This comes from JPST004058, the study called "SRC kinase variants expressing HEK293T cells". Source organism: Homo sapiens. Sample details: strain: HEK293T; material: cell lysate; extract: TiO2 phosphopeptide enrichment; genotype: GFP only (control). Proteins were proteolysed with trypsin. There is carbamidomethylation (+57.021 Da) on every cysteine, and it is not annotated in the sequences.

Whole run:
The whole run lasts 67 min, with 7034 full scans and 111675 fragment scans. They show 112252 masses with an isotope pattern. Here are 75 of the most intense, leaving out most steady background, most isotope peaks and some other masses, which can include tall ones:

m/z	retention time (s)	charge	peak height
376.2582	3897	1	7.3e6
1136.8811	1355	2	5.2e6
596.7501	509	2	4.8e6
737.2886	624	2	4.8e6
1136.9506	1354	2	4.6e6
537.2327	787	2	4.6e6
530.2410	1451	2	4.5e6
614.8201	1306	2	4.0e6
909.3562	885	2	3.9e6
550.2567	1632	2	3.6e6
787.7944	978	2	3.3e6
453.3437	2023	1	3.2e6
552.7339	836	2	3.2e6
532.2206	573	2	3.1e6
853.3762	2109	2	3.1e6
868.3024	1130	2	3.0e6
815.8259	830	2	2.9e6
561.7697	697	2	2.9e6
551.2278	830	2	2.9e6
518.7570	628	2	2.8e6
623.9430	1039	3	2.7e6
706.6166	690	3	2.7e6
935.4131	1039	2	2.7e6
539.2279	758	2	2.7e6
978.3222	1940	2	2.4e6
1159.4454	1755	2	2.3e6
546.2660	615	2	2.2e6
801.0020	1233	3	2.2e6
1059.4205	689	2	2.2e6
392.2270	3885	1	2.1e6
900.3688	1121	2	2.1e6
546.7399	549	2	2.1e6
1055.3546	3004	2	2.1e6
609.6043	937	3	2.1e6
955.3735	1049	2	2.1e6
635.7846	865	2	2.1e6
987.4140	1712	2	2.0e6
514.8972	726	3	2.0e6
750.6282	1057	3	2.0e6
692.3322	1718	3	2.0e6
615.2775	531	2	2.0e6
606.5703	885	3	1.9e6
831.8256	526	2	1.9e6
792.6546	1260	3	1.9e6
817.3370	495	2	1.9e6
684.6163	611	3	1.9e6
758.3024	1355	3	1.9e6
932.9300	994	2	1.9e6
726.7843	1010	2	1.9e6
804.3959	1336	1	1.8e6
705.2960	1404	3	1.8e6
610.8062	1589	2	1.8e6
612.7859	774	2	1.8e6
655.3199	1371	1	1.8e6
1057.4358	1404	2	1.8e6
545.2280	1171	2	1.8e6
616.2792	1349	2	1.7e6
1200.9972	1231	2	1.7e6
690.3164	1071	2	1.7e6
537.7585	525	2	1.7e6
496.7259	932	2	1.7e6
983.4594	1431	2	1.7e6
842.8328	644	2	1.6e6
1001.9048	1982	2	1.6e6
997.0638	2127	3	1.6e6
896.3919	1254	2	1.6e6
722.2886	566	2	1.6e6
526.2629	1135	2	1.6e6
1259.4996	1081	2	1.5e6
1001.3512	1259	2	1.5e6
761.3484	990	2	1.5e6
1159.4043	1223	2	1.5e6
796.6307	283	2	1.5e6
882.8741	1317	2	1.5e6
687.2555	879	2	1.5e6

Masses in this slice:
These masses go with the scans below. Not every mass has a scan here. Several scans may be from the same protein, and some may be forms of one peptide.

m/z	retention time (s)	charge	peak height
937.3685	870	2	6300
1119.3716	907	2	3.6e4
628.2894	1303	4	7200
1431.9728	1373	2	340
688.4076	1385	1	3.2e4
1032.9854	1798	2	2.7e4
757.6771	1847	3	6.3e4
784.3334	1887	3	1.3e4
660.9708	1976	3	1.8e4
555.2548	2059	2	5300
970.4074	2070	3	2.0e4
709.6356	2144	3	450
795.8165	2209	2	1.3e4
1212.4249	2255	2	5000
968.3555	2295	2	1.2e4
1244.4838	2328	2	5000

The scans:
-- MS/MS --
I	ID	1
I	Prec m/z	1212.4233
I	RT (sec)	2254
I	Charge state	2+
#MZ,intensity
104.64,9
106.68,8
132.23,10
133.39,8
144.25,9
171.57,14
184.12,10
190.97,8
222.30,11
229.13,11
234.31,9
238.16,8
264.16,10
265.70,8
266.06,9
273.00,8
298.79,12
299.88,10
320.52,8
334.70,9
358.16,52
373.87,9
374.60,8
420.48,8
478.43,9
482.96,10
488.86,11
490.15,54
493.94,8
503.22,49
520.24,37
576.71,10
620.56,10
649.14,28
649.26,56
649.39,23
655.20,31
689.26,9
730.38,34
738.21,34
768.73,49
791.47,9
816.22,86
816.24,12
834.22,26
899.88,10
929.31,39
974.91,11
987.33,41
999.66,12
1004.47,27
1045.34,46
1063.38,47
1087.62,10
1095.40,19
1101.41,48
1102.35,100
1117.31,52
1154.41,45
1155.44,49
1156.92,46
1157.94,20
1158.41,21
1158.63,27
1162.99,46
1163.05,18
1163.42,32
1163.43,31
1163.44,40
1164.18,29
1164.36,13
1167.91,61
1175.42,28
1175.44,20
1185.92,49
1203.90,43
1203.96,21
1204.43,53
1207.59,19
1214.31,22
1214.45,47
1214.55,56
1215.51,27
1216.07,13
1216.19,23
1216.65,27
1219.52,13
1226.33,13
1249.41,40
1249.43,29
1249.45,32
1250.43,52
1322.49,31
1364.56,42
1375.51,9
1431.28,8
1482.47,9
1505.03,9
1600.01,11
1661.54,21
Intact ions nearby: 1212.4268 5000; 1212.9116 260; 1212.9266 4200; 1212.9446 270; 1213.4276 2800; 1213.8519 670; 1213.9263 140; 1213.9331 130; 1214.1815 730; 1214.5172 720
Matched peaks:
| m/z | ion |
|---|---|
| 649.26 | y5 |
| 1045.34 | y8 +S[+79.9663]DN |
| 1102.35 | y9 +G |
| 1249.43 | y10 +F |
| 834.22 | b7 |
| 1175.42 | b10 +IDL |
| 1322.49 | b11 +F |
| 1661.54 | b14 +GS[+79.9663]D |
| 816.22 | b7-H2O |
| 929.31 | b8-H2O |
| 1163.43 | precursor-H3PO4++ |
| 1203.90 | precursor-NH3++ |
Peptide candidates: {"EDDEDDDIDLFGS[+79.9663]DNEEEDK": 0.35, "something unlisted": 0.65}
Protein: Elongation factor 1-delta (EEF1D, P29692), if the peptide is right

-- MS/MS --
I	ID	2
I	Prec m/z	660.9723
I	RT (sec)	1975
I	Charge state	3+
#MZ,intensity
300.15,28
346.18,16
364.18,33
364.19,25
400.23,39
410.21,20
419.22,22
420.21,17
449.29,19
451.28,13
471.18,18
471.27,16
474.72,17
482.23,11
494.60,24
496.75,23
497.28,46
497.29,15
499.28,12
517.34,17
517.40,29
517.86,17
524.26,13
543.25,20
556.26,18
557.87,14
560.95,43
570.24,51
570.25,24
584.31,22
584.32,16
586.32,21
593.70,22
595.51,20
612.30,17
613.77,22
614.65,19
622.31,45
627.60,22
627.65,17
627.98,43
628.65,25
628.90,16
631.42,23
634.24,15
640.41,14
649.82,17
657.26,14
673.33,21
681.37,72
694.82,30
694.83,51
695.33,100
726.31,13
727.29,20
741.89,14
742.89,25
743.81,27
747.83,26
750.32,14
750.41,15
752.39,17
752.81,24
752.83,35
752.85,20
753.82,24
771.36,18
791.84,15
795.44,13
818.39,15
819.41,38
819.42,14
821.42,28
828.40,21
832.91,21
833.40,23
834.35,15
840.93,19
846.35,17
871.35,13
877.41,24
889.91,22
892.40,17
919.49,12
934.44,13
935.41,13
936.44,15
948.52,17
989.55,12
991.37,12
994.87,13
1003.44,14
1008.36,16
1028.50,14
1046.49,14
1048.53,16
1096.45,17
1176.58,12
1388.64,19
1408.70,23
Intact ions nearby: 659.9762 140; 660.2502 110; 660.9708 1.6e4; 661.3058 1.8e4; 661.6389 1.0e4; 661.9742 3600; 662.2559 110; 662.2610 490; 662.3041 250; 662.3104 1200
Matched peaks:
| m/z | ion |
|---|---|
| 400.23 | y3 +PQR |
| 497.28 | y4 +P |
| 584.32 | y5 +S |
| 681.37 | y6 +P |
| 935.41 | y8 +SS[+79.9663] |
| 752.81 | y13++ |
| 364.18 | b3 +ISY |
| 818.39 | b7 |
| 1046.49 | b9 +EV |
| 419.22 | y8-H3PO4++ |
| 743.81 | y13-H2O++ |
| 346.18 | b3-H2O |
| 1028.50 | b9-H2O |
Peptide candidates: {"ISYIPDEEVSS[+79.9663]PSPPQR": 0.80, "ISYIPDEEVS[+79.9663]SPSPPQR": 0.15}
The doubt is over which residue is modified.
Protein: Insulin-like growth factor 2 mRNA-binding protein 2 (IGF2BP2, Q9Y6M1)

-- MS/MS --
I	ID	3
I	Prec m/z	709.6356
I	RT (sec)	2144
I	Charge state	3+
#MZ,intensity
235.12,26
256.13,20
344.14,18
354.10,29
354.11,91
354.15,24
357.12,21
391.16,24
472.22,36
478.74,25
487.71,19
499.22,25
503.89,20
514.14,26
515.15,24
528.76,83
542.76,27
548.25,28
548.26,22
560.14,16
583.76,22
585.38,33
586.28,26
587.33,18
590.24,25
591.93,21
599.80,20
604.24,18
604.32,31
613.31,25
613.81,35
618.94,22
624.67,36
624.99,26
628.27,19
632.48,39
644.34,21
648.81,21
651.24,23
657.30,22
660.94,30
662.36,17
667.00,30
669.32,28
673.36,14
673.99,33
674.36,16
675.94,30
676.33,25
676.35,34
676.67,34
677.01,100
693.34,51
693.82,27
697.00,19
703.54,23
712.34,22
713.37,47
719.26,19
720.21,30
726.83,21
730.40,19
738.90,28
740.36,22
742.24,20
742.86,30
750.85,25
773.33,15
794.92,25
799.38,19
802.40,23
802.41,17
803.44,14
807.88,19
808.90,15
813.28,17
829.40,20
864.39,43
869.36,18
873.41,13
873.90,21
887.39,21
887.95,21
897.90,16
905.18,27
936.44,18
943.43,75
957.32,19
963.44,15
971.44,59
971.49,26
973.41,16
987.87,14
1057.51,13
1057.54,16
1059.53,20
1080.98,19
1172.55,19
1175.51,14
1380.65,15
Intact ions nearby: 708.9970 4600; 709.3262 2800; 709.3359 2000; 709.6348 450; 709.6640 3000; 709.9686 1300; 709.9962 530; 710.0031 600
Matched peaks:
| m/z | ion |
|---|---|
| 354.11 | y3 +PAS[+79.9663] |
| 514.14 | y4 +C |
| 742.24 | y6 +VE |
| 813.28 | y7 +A |
| 235.12 | b2 +HP |
| 713.37 | b6 |
| 943.43 | b8 +DD |
| 472.22 | b8++ |
| 528.76 | b9++ +I |
| 693.34 | b13++ |
| 742.86 | b14++ +V |
| 887.39 | b16++ +EC |
| 971.44 | b18++ +PA |
| 256.13 | y3-H3PO4 |
| 973.41 | y10-H3PO4 |
| 897.90 | y17-H3PO4++ |
| 648.81 | b12-H2O++ |
Peptide candidates: {"HPHDIIDDINSGAVECPAS[+79.9663]": 0.98}
Protein: Large ribosomal subunit protein uL11 (RPL12, P30050)

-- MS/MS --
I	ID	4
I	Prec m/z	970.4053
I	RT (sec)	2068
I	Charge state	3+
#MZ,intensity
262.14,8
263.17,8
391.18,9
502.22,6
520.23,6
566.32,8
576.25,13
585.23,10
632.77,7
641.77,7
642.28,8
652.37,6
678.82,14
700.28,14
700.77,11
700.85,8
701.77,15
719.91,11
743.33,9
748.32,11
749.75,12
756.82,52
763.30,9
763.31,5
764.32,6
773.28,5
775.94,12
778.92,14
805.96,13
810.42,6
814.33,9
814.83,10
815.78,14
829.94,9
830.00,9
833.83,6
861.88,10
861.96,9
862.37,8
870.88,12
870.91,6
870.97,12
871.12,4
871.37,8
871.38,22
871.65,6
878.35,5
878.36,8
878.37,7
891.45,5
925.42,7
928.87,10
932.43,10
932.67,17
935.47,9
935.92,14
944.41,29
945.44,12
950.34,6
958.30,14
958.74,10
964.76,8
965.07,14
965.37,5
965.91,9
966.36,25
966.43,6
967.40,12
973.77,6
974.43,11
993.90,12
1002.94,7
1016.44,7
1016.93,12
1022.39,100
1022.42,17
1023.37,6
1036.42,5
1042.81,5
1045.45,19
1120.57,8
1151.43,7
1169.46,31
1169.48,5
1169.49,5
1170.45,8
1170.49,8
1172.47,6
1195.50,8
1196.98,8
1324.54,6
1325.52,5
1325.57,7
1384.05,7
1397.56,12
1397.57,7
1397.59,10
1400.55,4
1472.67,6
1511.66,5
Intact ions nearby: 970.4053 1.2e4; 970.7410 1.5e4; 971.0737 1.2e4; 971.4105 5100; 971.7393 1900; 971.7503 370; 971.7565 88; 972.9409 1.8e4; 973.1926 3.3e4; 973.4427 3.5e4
Matched peaks:
| m/z | ion |
|---|---|
| 262.14 | y2 +DK |
| 391.18 | y3 +E |
| 520.23 | y4 +E |
| 763.31 | y6 +NE |
| 878.35 | y7 +D |
| 965.37 | y8 +S |
| 1022.39 | y9 +G |
| 1169.46 | y10 +F |
| 585.23 | y10++ |
| 641.77 | y11++ +L |
| 1397.57 | y12 +D |
| 566.32 | b6 |
| 925.42 | b9 +EDD |
| 1169.49 | b11 +ED |
| 700.28 | b13++ +DD |
| 756.82 | b14++ +I |
| 814.33 | b15++ +D |
| 870.88 | b16++ +L |
| 944.41 | b17++ +F |
| 1016.44 | b19++ +GS |
| 1195.50 | b22++ +DNE |
| 1324.54 | b24++ +EE |
| 502.22 | y4-H2O |
| 1151.43 | y10-H2O |
| 632.77 | y11-H2O++ |
| 576.25 | b11-H2O++ |
| 748.32 | b14-NH3++ |
| 861.88 | b16-H2O++ |
| 862.37 | b16-NH3++ |
| 814.83 | b15++ iso1 |
| 1016.93 | b19++ iso1 |
Peptide candidates: {"KPATPAEDDEDDDIDLFGSDNEEEDK": 0.99}
Protein: Elongation factor 1-delta (EEF1D, P29692)

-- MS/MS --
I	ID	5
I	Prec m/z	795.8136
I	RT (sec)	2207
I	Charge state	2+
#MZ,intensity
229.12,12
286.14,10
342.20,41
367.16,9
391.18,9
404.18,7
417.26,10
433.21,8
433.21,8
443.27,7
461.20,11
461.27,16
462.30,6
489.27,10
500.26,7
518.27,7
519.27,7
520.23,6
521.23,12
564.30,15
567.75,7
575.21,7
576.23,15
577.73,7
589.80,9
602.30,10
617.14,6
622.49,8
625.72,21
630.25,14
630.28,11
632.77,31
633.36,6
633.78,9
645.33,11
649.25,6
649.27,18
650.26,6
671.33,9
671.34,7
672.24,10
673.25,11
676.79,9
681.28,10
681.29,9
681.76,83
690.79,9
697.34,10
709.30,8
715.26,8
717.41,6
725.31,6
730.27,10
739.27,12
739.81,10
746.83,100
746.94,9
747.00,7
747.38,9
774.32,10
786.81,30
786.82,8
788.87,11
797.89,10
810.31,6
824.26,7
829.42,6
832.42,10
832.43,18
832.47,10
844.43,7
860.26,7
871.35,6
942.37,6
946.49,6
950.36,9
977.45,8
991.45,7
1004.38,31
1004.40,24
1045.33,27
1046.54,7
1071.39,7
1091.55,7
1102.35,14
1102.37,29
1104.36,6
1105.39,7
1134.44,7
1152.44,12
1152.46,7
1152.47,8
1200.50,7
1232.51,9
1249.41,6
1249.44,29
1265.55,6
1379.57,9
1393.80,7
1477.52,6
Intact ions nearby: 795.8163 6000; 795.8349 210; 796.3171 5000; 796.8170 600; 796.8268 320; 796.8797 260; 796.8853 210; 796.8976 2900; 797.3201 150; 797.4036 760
Matched peaks:
| m/z | ion |
|---|---|
| 391.18 | y3 +EDK |
| 520.23 | y4 +E |
| 649.27 | y5 +E |
| 1045.33 | y8 +S[+79.9663]DN |
| 1102.35 | y9 +G |
| 1249.44 | y10 +F |
| 681.76 | y11++ +L |
| 1477.52 | y12 +D |
| 739.27 | y12++ |
| 229.12 | b2 +ID |
| 342.20 | b3 +L |
| 489.27 | b4 +F |
| 942.37 | b8 |
| 1071.39 | b9 +E |
| 1004.38 | y9-H3PO4 |
| 576.23 | y10-H3PO4++ |
| 632.77 | y11-H3PO4++ |
| 673.25 | y11-NH3++ |
| 1379.57 | y12-H3PO4 |
| 730.27 | y12-H2O++ |
| 810.31 | b7-H2O |
| 461.27 | a4 |
| 746.83 | precursor-H3PO4++ |
| 786.81 | precursor-H2O++ |
| 433.21 | internal DLFG |
Peptide candidates: {"IDLFGS[+79.9663]DNEEEDK": 0.99}
Protein: Elongation factor 1-delta (EEF1D, P29692)

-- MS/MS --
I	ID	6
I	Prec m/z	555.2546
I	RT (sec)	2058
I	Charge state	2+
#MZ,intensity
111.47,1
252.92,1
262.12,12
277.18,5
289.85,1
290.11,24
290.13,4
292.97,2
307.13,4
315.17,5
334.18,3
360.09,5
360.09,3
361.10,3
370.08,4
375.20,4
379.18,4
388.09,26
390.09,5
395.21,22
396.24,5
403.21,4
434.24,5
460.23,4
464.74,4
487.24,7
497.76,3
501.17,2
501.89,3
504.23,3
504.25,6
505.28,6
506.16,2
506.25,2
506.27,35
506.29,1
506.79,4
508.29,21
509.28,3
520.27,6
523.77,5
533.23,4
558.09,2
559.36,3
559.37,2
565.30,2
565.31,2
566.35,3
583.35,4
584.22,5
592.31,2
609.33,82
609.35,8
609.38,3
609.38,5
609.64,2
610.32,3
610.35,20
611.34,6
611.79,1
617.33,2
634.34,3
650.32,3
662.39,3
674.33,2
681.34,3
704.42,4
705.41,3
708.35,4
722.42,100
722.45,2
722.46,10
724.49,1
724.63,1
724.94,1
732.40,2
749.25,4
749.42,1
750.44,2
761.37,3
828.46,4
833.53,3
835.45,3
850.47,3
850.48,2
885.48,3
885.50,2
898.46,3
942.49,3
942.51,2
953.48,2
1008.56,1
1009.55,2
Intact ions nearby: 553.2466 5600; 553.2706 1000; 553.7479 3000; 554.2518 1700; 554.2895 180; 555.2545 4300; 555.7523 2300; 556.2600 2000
Matched peaks:
| m/z | ion |
|---|---|
| 395.21 | y3 +GYR |
| 508.29 | y4 +I |
| 609.33 | y5 +T |
| 722.42 | y6 +I |
| 885.48 | y7 +Y |
| 942.51 | y8 +G |
| 388.09 | b3 +S[+79.9663]GY |
| 501.17 | b4 +I |
| 592.31 | y5-NH3 |
| 704.42 | y6-H2O |
| 705.41 | y6-NH3 |
| 434.24 | y7-H2O++ |
| 290.11 | b3-H3PO4 |
| 370.08 | b3-H2O |
| 504.25 | b5-H3PO4 |
| 584.22 | b5-H2O |
| 617.33 | b6-H3PO4 |
| 360.09 | a3 |
| 506.27 | precursor-H3PO4++ |
| 334.18 | internal GYI |
Peptide candidates: {"S[+79.9663]GYITIGYR": 0.99}
Protein: BTB/POZ domain-containing protein KCTD12 (KCTD12, Q96CX2)

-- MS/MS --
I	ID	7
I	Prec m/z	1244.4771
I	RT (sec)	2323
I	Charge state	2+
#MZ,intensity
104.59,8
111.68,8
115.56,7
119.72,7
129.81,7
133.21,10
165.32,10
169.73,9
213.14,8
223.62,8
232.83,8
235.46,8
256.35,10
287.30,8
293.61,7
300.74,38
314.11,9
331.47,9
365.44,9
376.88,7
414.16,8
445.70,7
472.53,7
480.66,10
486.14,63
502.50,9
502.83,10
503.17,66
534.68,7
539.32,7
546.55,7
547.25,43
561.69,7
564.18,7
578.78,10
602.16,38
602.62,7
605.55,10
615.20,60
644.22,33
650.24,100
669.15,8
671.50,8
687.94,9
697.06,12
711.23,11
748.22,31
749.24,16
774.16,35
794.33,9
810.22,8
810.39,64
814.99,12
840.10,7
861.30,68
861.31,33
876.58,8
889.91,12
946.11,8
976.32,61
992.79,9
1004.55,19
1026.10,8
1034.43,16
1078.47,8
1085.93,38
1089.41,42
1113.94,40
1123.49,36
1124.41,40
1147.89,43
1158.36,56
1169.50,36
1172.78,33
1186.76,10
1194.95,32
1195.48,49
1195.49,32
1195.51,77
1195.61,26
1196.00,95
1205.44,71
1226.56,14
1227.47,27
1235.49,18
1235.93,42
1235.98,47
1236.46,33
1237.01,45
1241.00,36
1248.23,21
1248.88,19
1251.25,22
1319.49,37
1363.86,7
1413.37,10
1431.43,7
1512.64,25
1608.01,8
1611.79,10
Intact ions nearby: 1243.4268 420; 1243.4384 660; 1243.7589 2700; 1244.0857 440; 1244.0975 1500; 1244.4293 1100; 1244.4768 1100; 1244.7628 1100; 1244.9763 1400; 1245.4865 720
Against scan 4, this peptide measures about 421.25 Da lighter. Shared peaks include that scan's b11. Shifted by that mass, divided by the ion's charge: scan 4's b24++ to 1113.94 (b20++ here), y10 to 748.22 (y6 here), y12 to 976.32 (y8 here).
Matched peaks:
| m/z | ion |
|---|---|
| 748.22 | y6 |
| 861.31 | y7 +L |
| 976.32 | y8 +D |
| 1089.41 | y9 +I |
| 1319.49 | y11 +DD |
| 810.39 | b8 |
| 1169.50 | b11 +DED |
| 1512.64 | b14 +DDI |
| 1113.94 | b20++ |
| 503.17 | y5-H3PO4 |
| 650.24 | y6-H3PO4 |
| 1195.49 | precursor-H3PO4++ |
| 1235.49 | precursor-H2O++ |
| 1235.98 | precursor-NH3++ |
Peptide candidates: {"KPATPAEDDEDDDIDLFGS[+79.9663]DNE": 0.75, "something unlisted": 0.25}
Protein: Elongation factor 1-delta (EEF1D, P29692), if the peptide is right

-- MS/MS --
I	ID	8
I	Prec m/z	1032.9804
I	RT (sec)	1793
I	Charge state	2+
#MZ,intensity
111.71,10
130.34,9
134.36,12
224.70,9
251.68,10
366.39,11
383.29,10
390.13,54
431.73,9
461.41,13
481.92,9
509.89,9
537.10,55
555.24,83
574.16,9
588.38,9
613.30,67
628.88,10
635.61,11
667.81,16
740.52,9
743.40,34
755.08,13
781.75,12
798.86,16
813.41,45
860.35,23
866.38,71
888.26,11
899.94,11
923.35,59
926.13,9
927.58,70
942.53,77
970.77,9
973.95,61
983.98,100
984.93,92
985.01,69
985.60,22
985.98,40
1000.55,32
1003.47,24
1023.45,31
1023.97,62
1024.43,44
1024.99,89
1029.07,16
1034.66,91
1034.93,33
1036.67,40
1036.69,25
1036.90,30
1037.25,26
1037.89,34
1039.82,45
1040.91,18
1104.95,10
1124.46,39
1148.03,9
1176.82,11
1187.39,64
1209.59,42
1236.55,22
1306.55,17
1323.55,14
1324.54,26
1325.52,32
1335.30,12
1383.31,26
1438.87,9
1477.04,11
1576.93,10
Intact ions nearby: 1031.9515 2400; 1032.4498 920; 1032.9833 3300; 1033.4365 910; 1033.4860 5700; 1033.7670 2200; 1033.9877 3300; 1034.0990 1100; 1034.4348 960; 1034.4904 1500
Matched peaks:
| m/z | ion |
|---|---|
| 942.53 | y8 |
| 1236.55 | b11 |
| 1323.55 | b12 +S |
| 1306.55 | b12-NH3 |
| 613.30 | b12-H3PO4++ |
| 983.98 | precursor-H3PO4++ |
| 1023.97 | precursor-H2O++ |
Peptide candidates: {"RAS[+79.9663]PNSDDTVLSPQELQK": 0.35, "RASPNS[+79.9663]DDTVLSPQELQK": 0.15, "RASPNSDDT[+79.9663]VLSPQELQK": 0.10, "something unlisted": 0.40}
The doubt is over which residue is modified.
Protein: Armadillo repeat-containing X-linked protein 3 (ARMCX3, Q9UH62), if the peptide is right

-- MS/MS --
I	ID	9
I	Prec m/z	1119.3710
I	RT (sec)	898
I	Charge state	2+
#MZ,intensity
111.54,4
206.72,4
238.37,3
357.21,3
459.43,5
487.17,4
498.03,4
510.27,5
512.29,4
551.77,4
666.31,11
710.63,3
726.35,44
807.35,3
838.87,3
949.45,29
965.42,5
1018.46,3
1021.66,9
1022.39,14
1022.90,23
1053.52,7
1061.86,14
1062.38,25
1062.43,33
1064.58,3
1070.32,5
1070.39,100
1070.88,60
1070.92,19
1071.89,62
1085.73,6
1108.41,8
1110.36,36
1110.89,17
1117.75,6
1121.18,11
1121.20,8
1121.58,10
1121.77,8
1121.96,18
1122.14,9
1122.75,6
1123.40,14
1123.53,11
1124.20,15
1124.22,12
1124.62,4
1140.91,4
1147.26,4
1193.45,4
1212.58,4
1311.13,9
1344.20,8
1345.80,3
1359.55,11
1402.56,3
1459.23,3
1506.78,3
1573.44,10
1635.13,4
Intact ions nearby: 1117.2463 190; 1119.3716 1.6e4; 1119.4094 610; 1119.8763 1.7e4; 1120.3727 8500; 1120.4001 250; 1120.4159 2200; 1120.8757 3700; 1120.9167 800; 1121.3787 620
Matched peaks: no ion series assigned
Peptide candidates: no peptide assigned

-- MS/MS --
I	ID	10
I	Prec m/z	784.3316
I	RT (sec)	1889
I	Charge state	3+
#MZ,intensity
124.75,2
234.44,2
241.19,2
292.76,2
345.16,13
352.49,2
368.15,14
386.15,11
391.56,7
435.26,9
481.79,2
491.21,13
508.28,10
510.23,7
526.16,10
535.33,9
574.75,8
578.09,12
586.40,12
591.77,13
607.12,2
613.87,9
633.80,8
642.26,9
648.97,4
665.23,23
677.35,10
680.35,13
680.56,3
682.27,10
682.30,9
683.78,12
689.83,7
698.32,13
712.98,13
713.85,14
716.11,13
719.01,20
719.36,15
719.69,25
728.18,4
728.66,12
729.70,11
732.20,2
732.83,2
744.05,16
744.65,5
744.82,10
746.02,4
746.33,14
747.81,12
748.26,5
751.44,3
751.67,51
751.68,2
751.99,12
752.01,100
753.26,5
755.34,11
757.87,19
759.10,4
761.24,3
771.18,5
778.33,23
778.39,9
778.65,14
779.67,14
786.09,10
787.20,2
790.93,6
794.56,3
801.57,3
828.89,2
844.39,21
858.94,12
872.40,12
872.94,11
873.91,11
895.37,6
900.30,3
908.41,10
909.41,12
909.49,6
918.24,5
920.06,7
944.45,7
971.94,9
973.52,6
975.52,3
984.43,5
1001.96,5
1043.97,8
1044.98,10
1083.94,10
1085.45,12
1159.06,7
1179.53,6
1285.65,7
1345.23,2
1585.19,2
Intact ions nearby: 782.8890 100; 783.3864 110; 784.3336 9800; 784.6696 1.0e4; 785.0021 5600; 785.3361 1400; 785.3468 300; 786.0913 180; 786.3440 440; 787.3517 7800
Matched peaks:
| m/z | ion |
|---|---|
| 591.77 | y10++ |
| 682.27 | y11++ +T[+79.9663] |
| 872.40 | y15++ |
| 971.94 | y18++ +GAA |
| 1043.97 | y20++ +SG |
| 665.23 | b8 |
| 491.21 | y8-NH3++ |
| 689.83 | y12-H3PO4++ |
| 858.94 | y16-H3PO4++ |
| 368.15 | b5-H3PO4 |
| 510.23 | b7-H3PO4 |
| 751.67 | precursor-H3PO4+++ |
| 778.33 | precursor-H2O+++ |
| 778.65 | precursor-NH3+++ |
| 752.01 | precursor-H3PO4+++ iso1 |
Peptide candidates: {"S[+79.9663]PSGGAAGPLLT[+79.9663]PSQSLDGS[+79.9663]RR": 0.35, "S[+79.9663]PSGGAAGPLLT[+79.9663]PSQS[+79.9663]LDGSRR": 0.25, "S[+79.9663]PSGGAAGPLLT[+79.9663]PS[+79.9663]QSLDGSRR": 0.20, "something unlisted": 0.20}
The doubt is over which residue is modified.
Protein: BTB/POZ domain-containing protein KCTD12 (KCTD12, Q96CX2)

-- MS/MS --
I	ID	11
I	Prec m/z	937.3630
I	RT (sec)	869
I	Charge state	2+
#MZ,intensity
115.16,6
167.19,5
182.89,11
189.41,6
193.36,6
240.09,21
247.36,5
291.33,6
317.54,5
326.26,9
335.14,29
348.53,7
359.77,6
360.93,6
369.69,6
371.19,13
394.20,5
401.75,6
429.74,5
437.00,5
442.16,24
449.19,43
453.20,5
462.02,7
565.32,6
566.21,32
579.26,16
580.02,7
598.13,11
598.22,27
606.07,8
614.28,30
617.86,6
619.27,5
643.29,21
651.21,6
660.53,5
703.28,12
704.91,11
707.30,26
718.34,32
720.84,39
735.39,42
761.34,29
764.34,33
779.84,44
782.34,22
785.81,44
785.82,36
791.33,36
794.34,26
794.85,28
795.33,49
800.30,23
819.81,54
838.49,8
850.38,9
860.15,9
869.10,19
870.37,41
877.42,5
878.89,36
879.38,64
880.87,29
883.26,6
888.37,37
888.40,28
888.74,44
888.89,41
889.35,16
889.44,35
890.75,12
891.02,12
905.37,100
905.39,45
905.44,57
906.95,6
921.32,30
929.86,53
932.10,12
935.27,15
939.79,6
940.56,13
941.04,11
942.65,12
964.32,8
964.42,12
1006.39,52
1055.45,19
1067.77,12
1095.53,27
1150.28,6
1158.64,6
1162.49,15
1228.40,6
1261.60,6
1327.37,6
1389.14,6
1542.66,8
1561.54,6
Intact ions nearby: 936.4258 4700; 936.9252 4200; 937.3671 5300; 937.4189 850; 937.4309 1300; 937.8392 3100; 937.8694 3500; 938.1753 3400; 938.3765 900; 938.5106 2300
Matched peaks:
| m/z | ion |
|---|---|
| 335.14 | y2 +CR |
| 449.19 | y3 +N |
| 1162.49 | y9 |
| 703.28 | y11++ +EN |
| 598.22 | b5 |
| 964.32 | b8 +NHD |
| 794.34 | y13-H3PO4++ |
| 371.19 | b4-H3PO4 |
| 614.28 | b6-H3PO4 |
| 888.37 | precursor-H3PO4++ |
| 794.85 | y13-H3PO4++ iso1 |
Peptide candidates: {"TSS[+79.9663]LENHDQM[+15.9949]SVNCR": 0.45, "T[+79.9663]SSLENHDQM[+15.9949]SVNCR": 0.30, "TS[+79.9663]SLENHDQM[+15.9949]SVNCR": 0.10}
The doubt is over which residue is modified.
Protein: Endoribonuclease Dicer (DICER1, Q9UPY3)

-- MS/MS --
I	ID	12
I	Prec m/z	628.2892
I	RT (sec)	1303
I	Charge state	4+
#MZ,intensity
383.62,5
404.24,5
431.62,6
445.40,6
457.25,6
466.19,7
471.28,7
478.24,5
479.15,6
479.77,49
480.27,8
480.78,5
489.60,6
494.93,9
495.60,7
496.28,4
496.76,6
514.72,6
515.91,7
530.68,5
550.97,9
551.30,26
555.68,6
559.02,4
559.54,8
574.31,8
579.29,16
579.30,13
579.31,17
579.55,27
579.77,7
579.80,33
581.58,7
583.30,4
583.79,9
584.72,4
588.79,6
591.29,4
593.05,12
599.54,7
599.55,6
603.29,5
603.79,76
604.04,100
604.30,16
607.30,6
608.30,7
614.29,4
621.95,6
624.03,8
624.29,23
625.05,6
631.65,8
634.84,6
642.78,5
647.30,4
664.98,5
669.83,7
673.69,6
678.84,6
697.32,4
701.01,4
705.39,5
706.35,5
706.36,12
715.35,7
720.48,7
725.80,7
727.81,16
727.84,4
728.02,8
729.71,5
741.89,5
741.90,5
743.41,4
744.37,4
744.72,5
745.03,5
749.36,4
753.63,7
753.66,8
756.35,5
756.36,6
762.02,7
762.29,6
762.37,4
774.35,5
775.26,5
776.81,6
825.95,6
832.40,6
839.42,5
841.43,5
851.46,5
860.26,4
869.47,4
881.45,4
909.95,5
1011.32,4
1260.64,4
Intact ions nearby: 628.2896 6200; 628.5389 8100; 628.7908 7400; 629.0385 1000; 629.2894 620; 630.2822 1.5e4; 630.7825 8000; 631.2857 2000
Matched peaks:
| m/z | ion |
|---|---|
| 479.77 | y9++ |
| 741.90 | y14++ |
| 494.93 | y14+++ |
| 825.95 | y16++ +PA |
| 550.97 | y16+++ |
| 706.35 | y20+++ |
| 860.26 | b7 |
| 479.15 | b8++ +P |
| 776.81 | b14++ |
| 762.29 | b7-H3PO4 |
| 1011.32 | b9-NH3 |
| 727.81 | b14-H3PO4++ |
| 603.79 | precursor-H3PO4++++ |
| 624.03 | precursor-NH3++++ |
| 604.04 | precursor-H3PO4++++ iso1 |
Peptide candidates: {"T[+79.9663]PDGNKS[+79.9663]PAPKPSDLRPGDVSSK": 0.60, "something unlisted": 0.40}
Protein: Caldesmon (CALD1, Q05682), if the peptide is right

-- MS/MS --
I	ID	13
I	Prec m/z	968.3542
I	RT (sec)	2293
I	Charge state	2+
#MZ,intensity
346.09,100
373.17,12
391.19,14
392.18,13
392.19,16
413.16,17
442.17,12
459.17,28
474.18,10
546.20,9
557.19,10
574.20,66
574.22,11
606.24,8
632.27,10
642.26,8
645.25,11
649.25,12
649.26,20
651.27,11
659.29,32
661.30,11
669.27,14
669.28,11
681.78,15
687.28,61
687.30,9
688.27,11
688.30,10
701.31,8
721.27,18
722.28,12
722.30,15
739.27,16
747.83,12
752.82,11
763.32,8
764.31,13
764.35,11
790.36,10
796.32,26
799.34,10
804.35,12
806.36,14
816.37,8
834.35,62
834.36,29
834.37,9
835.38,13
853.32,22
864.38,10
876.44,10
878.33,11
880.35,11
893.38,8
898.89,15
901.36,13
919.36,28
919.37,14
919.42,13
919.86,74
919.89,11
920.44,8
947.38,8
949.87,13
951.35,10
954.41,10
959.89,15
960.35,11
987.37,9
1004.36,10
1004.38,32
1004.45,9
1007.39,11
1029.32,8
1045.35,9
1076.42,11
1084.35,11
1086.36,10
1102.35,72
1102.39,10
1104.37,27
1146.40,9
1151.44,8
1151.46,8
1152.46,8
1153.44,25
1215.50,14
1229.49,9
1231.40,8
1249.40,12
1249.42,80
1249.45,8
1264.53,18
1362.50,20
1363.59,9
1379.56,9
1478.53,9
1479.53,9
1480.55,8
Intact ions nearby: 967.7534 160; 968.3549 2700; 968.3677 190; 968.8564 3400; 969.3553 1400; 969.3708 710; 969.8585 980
Relative to scan 5, the neutral mass is about 345.08 Da heavier. Recurring here: scan 5's y3, y5, y8, y9, y10 and y12++. Moved by the same mass: that scan's b2 to 574.20 (b5 here), b3 to 687.28 (b6 here), b4 to 834.35 (b7 here).
Matched peaks:
| m/z | ion |
|---|---|
| 391.19 | y3 +EDK |
| 649.26 | y5 +EE |
| 763.32 | y6 +N |
| 878.33 | y7 +D |
| 1045.35 | y8 +S[+79.9663] |
| 1102.35 | y9 +G |
| 1249.42 | y10 +F |
| 1362.50 | y11 +L |
| 739.27 | y12++ +D |
| 853.32 | y14++ +DI |
| 346.09 | b3 +DDD |
| 459.17 | b4 +I |
| 574.20 | b5 +D |
| 687.28 | b6 +L |
| 834.35 | b7 +F |
| 373.17 | y3-H2O |
| 474.18 | y8-H3PO4++ |
| 1004.38 | y9-H3PO4 |
| 1084.35 | y9-H2O |
| 1151.44 | y10-H3PO4 |
| 1231.40 | y10-H2O |
| 1264.53 | y11-H3PO4 |
| 1379.56 | y12-H3PO4 |
| 804.35 | y14-H3PO4++ |
| 669.27 | b6-H2O |
| 546.20 | a5 |
| 919.36 | precursor-H3PO4++ |
Peptide candidates: {"DDDIDLFGS[+79.9663]DNEEEDK": 0.99}
Protein: Elongation factor 1-delta (EEF1D, P29692)

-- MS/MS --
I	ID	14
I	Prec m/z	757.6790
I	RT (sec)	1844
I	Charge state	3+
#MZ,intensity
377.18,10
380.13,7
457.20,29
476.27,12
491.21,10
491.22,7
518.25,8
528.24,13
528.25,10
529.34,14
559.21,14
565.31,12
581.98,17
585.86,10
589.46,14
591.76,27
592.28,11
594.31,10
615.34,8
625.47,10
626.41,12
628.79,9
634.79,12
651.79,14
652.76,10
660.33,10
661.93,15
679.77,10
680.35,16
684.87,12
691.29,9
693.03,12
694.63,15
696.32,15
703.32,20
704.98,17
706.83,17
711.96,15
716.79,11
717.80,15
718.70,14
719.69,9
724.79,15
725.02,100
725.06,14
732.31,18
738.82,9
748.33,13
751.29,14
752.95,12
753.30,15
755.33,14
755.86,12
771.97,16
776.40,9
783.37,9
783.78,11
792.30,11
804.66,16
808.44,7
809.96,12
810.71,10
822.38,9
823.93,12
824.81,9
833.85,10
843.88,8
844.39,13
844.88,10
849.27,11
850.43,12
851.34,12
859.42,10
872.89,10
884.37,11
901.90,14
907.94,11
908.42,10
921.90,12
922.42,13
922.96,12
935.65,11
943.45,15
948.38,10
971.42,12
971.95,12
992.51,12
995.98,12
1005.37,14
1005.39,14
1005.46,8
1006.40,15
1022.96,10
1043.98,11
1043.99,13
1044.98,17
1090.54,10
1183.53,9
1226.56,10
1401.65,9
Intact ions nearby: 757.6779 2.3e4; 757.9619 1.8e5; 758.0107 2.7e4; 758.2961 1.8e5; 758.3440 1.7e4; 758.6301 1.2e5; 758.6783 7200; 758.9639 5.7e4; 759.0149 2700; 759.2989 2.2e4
Matched peaks:
| m/z | ion |
|---|---|
| 591.76 | y10++ |
| 738.82 | y12++ +LT[+79.9663] |
| 843.88 | y14++ +PL |
| 943.45 | y17++ +AAG |
| 971.95 | y18++ +G |
| 1043.98 | y20++ +SG |
| 696.32 | y20+++ |
| 457.20 | b6 |
| 528.24 | b7 +A |
| 1401.65 | b15 |
| 491.21 | y8-NH3++ |
| 922.96 | y18-H3PO4++ |
| 725.02 | precursor-H3PO4+++ |
| 844.39 | y14++ iso1 |
Peptide candidates: {"SPSGGAAGPLLT[+79.9663]PSQS[+79.9663]LDGSRR": 0.25, "SPSGGAAGPLLT[+79.9663]PSQSLDGS[+79.9663]RR": 0.25, "SPSGGAAGPLLT[+79.9663]PS[+79.9663]QSLDGSRR": 0.20, "SPSGGAAGPLLTPSQS[+79.9663]LDGS[+79.9663]RR": 0.05, "something unlisted": 0.25}
The doubt is over which residue is modified.
Protein: BTB/POZ domain-containing protein KCTD12 (KCTD12, Q96CX2), if the peptide is right

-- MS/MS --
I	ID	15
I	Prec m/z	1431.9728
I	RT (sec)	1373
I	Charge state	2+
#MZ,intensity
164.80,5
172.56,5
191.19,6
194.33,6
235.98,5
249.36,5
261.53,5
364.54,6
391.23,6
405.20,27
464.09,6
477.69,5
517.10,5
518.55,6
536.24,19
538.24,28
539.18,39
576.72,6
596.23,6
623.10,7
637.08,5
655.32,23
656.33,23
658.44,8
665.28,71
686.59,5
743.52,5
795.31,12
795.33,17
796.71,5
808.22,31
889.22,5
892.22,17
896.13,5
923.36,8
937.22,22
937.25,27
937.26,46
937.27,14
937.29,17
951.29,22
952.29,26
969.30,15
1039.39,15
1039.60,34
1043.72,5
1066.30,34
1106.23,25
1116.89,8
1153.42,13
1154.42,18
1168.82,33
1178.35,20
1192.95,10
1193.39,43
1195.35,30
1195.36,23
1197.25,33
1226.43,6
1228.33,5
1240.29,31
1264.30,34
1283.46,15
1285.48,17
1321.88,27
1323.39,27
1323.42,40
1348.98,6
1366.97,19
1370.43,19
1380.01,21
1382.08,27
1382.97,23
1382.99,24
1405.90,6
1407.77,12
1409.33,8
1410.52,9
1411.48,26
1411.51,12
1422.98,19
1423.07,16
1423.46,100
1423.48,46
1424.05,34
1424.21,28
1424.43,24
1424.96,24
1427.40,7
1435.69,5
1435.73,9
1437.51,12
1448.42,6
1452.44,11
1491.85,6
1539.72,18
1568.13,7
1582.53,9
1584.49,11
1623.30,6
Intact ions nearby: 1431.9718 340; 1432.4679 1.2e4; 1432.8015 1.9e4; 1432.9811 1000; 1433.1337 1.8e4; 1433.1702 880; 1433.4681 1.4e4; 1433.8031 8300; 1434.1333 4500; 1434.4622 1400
Matched peaks:
| m/z | ion |
|---|---|
| 405.20 | y3 +EEK |
| 536.24 | y4 +M |
| 665.28 | y5 +E |
| 923.36 | y7 +EE |
| 1153.42 | y9 +DD |
| 1411.51 | y11 +EE |
| 808.22 | b7 |
| 937.26 | b8 +E |
| 1066.30 | b9 +E |
| 1323.39 | b11 +QE |
| 1452.44 | b12 +E |
| 539.18 | b5-H3PO4 |
| 1382.99 | precursor-H3PO4++ |
| 1422.98 | precursor-H2O++ |
| 1423.46 | precursor-NH3++ |
| 1423.48 | precursor-H2O++ iso1 |
Peptide candidates: {"[-17.0265]-QDNDT[+79.9663]GNEEQEEEEDDEEEMEEK": 0.99}
Protein: Probable ATP-dependent RNA helicase DDX10 (DDX10, Q13206)

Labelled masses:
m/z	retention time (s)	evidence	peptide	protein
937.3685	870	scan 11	TSS[+79.9663]LENHDQM[+15.9949]SVNCR (site uncertain)	DICER1
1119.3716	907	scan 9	unknown	-
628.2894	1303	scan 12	T[+79.9663]PDGNKS[+79.9663]PAPKPSDLRPGDVSSK (uncertain)	CALD1, if the peptide is right
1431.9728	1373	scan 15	[-17.0265]-QDNDT[+79.9663]GNEEQEEEEDDEEEMEEK	DDX10
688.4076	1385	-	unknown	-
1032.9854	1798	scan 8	RAS[+79.9663]PNSDDTVLSPQELQK (only a guess)	ARMCX3, if the peptide is right
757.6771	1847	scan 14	SPSGGAAGPLLT[+79.9663]PSQS[+79.9663]LDGSRR (only a guess)	KCTD12, if the peptide is right
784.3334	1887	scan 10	S[+79.9663]PSGGAAGPLLT[+79.9663]PSQSLDGS[+79.9663]RR (site uncertain)	KCTD12
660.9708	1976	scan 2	ISYIPDEEVSS[+79.9663]PSPPQR (site uncertain)	IGF2BP2
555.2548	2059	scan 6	S[+79.9663]GYITIGYR	KCTD12
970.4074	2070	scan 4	KPATPAEDDEDDDIDLFGSDNEEEDK	EEF1D
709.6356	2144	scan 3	HPHDIIDDINSGAVECPAS[+79.9663]	RPL12
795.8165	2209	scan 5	IDLFGS[+79.9663]DNEEEDK	EEF1D
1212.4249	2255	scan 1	EDDEDDDIDLFGS[+79.9663]DNEEEDK (only a guess)	EEF1D, if the peptide is right
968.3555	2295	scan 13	DDDIDLFGS[+79.9663]DNEEEDK	EEF1D
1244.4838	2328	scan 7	KPATPAEDDEDDDIDLFGS[+79.9663]DNE (uncertain)	EEF1D, if the peptide is right

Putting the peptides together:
- Scans 4, 5 and 13: 3 peptides of Elongation factor 1-delta (EEF1D, P29692). These scans cover residues 144-169 of its 281 residues. Scans 1 and 7 may belong here too.
- Scans 6 and 10: 2 peptides of BTB/POZ domain-containing protein KCTD12 (KCTD12, Q96CX2). These scans cover residues 185-215 of its 325 residues. Scan 14 may belong here too.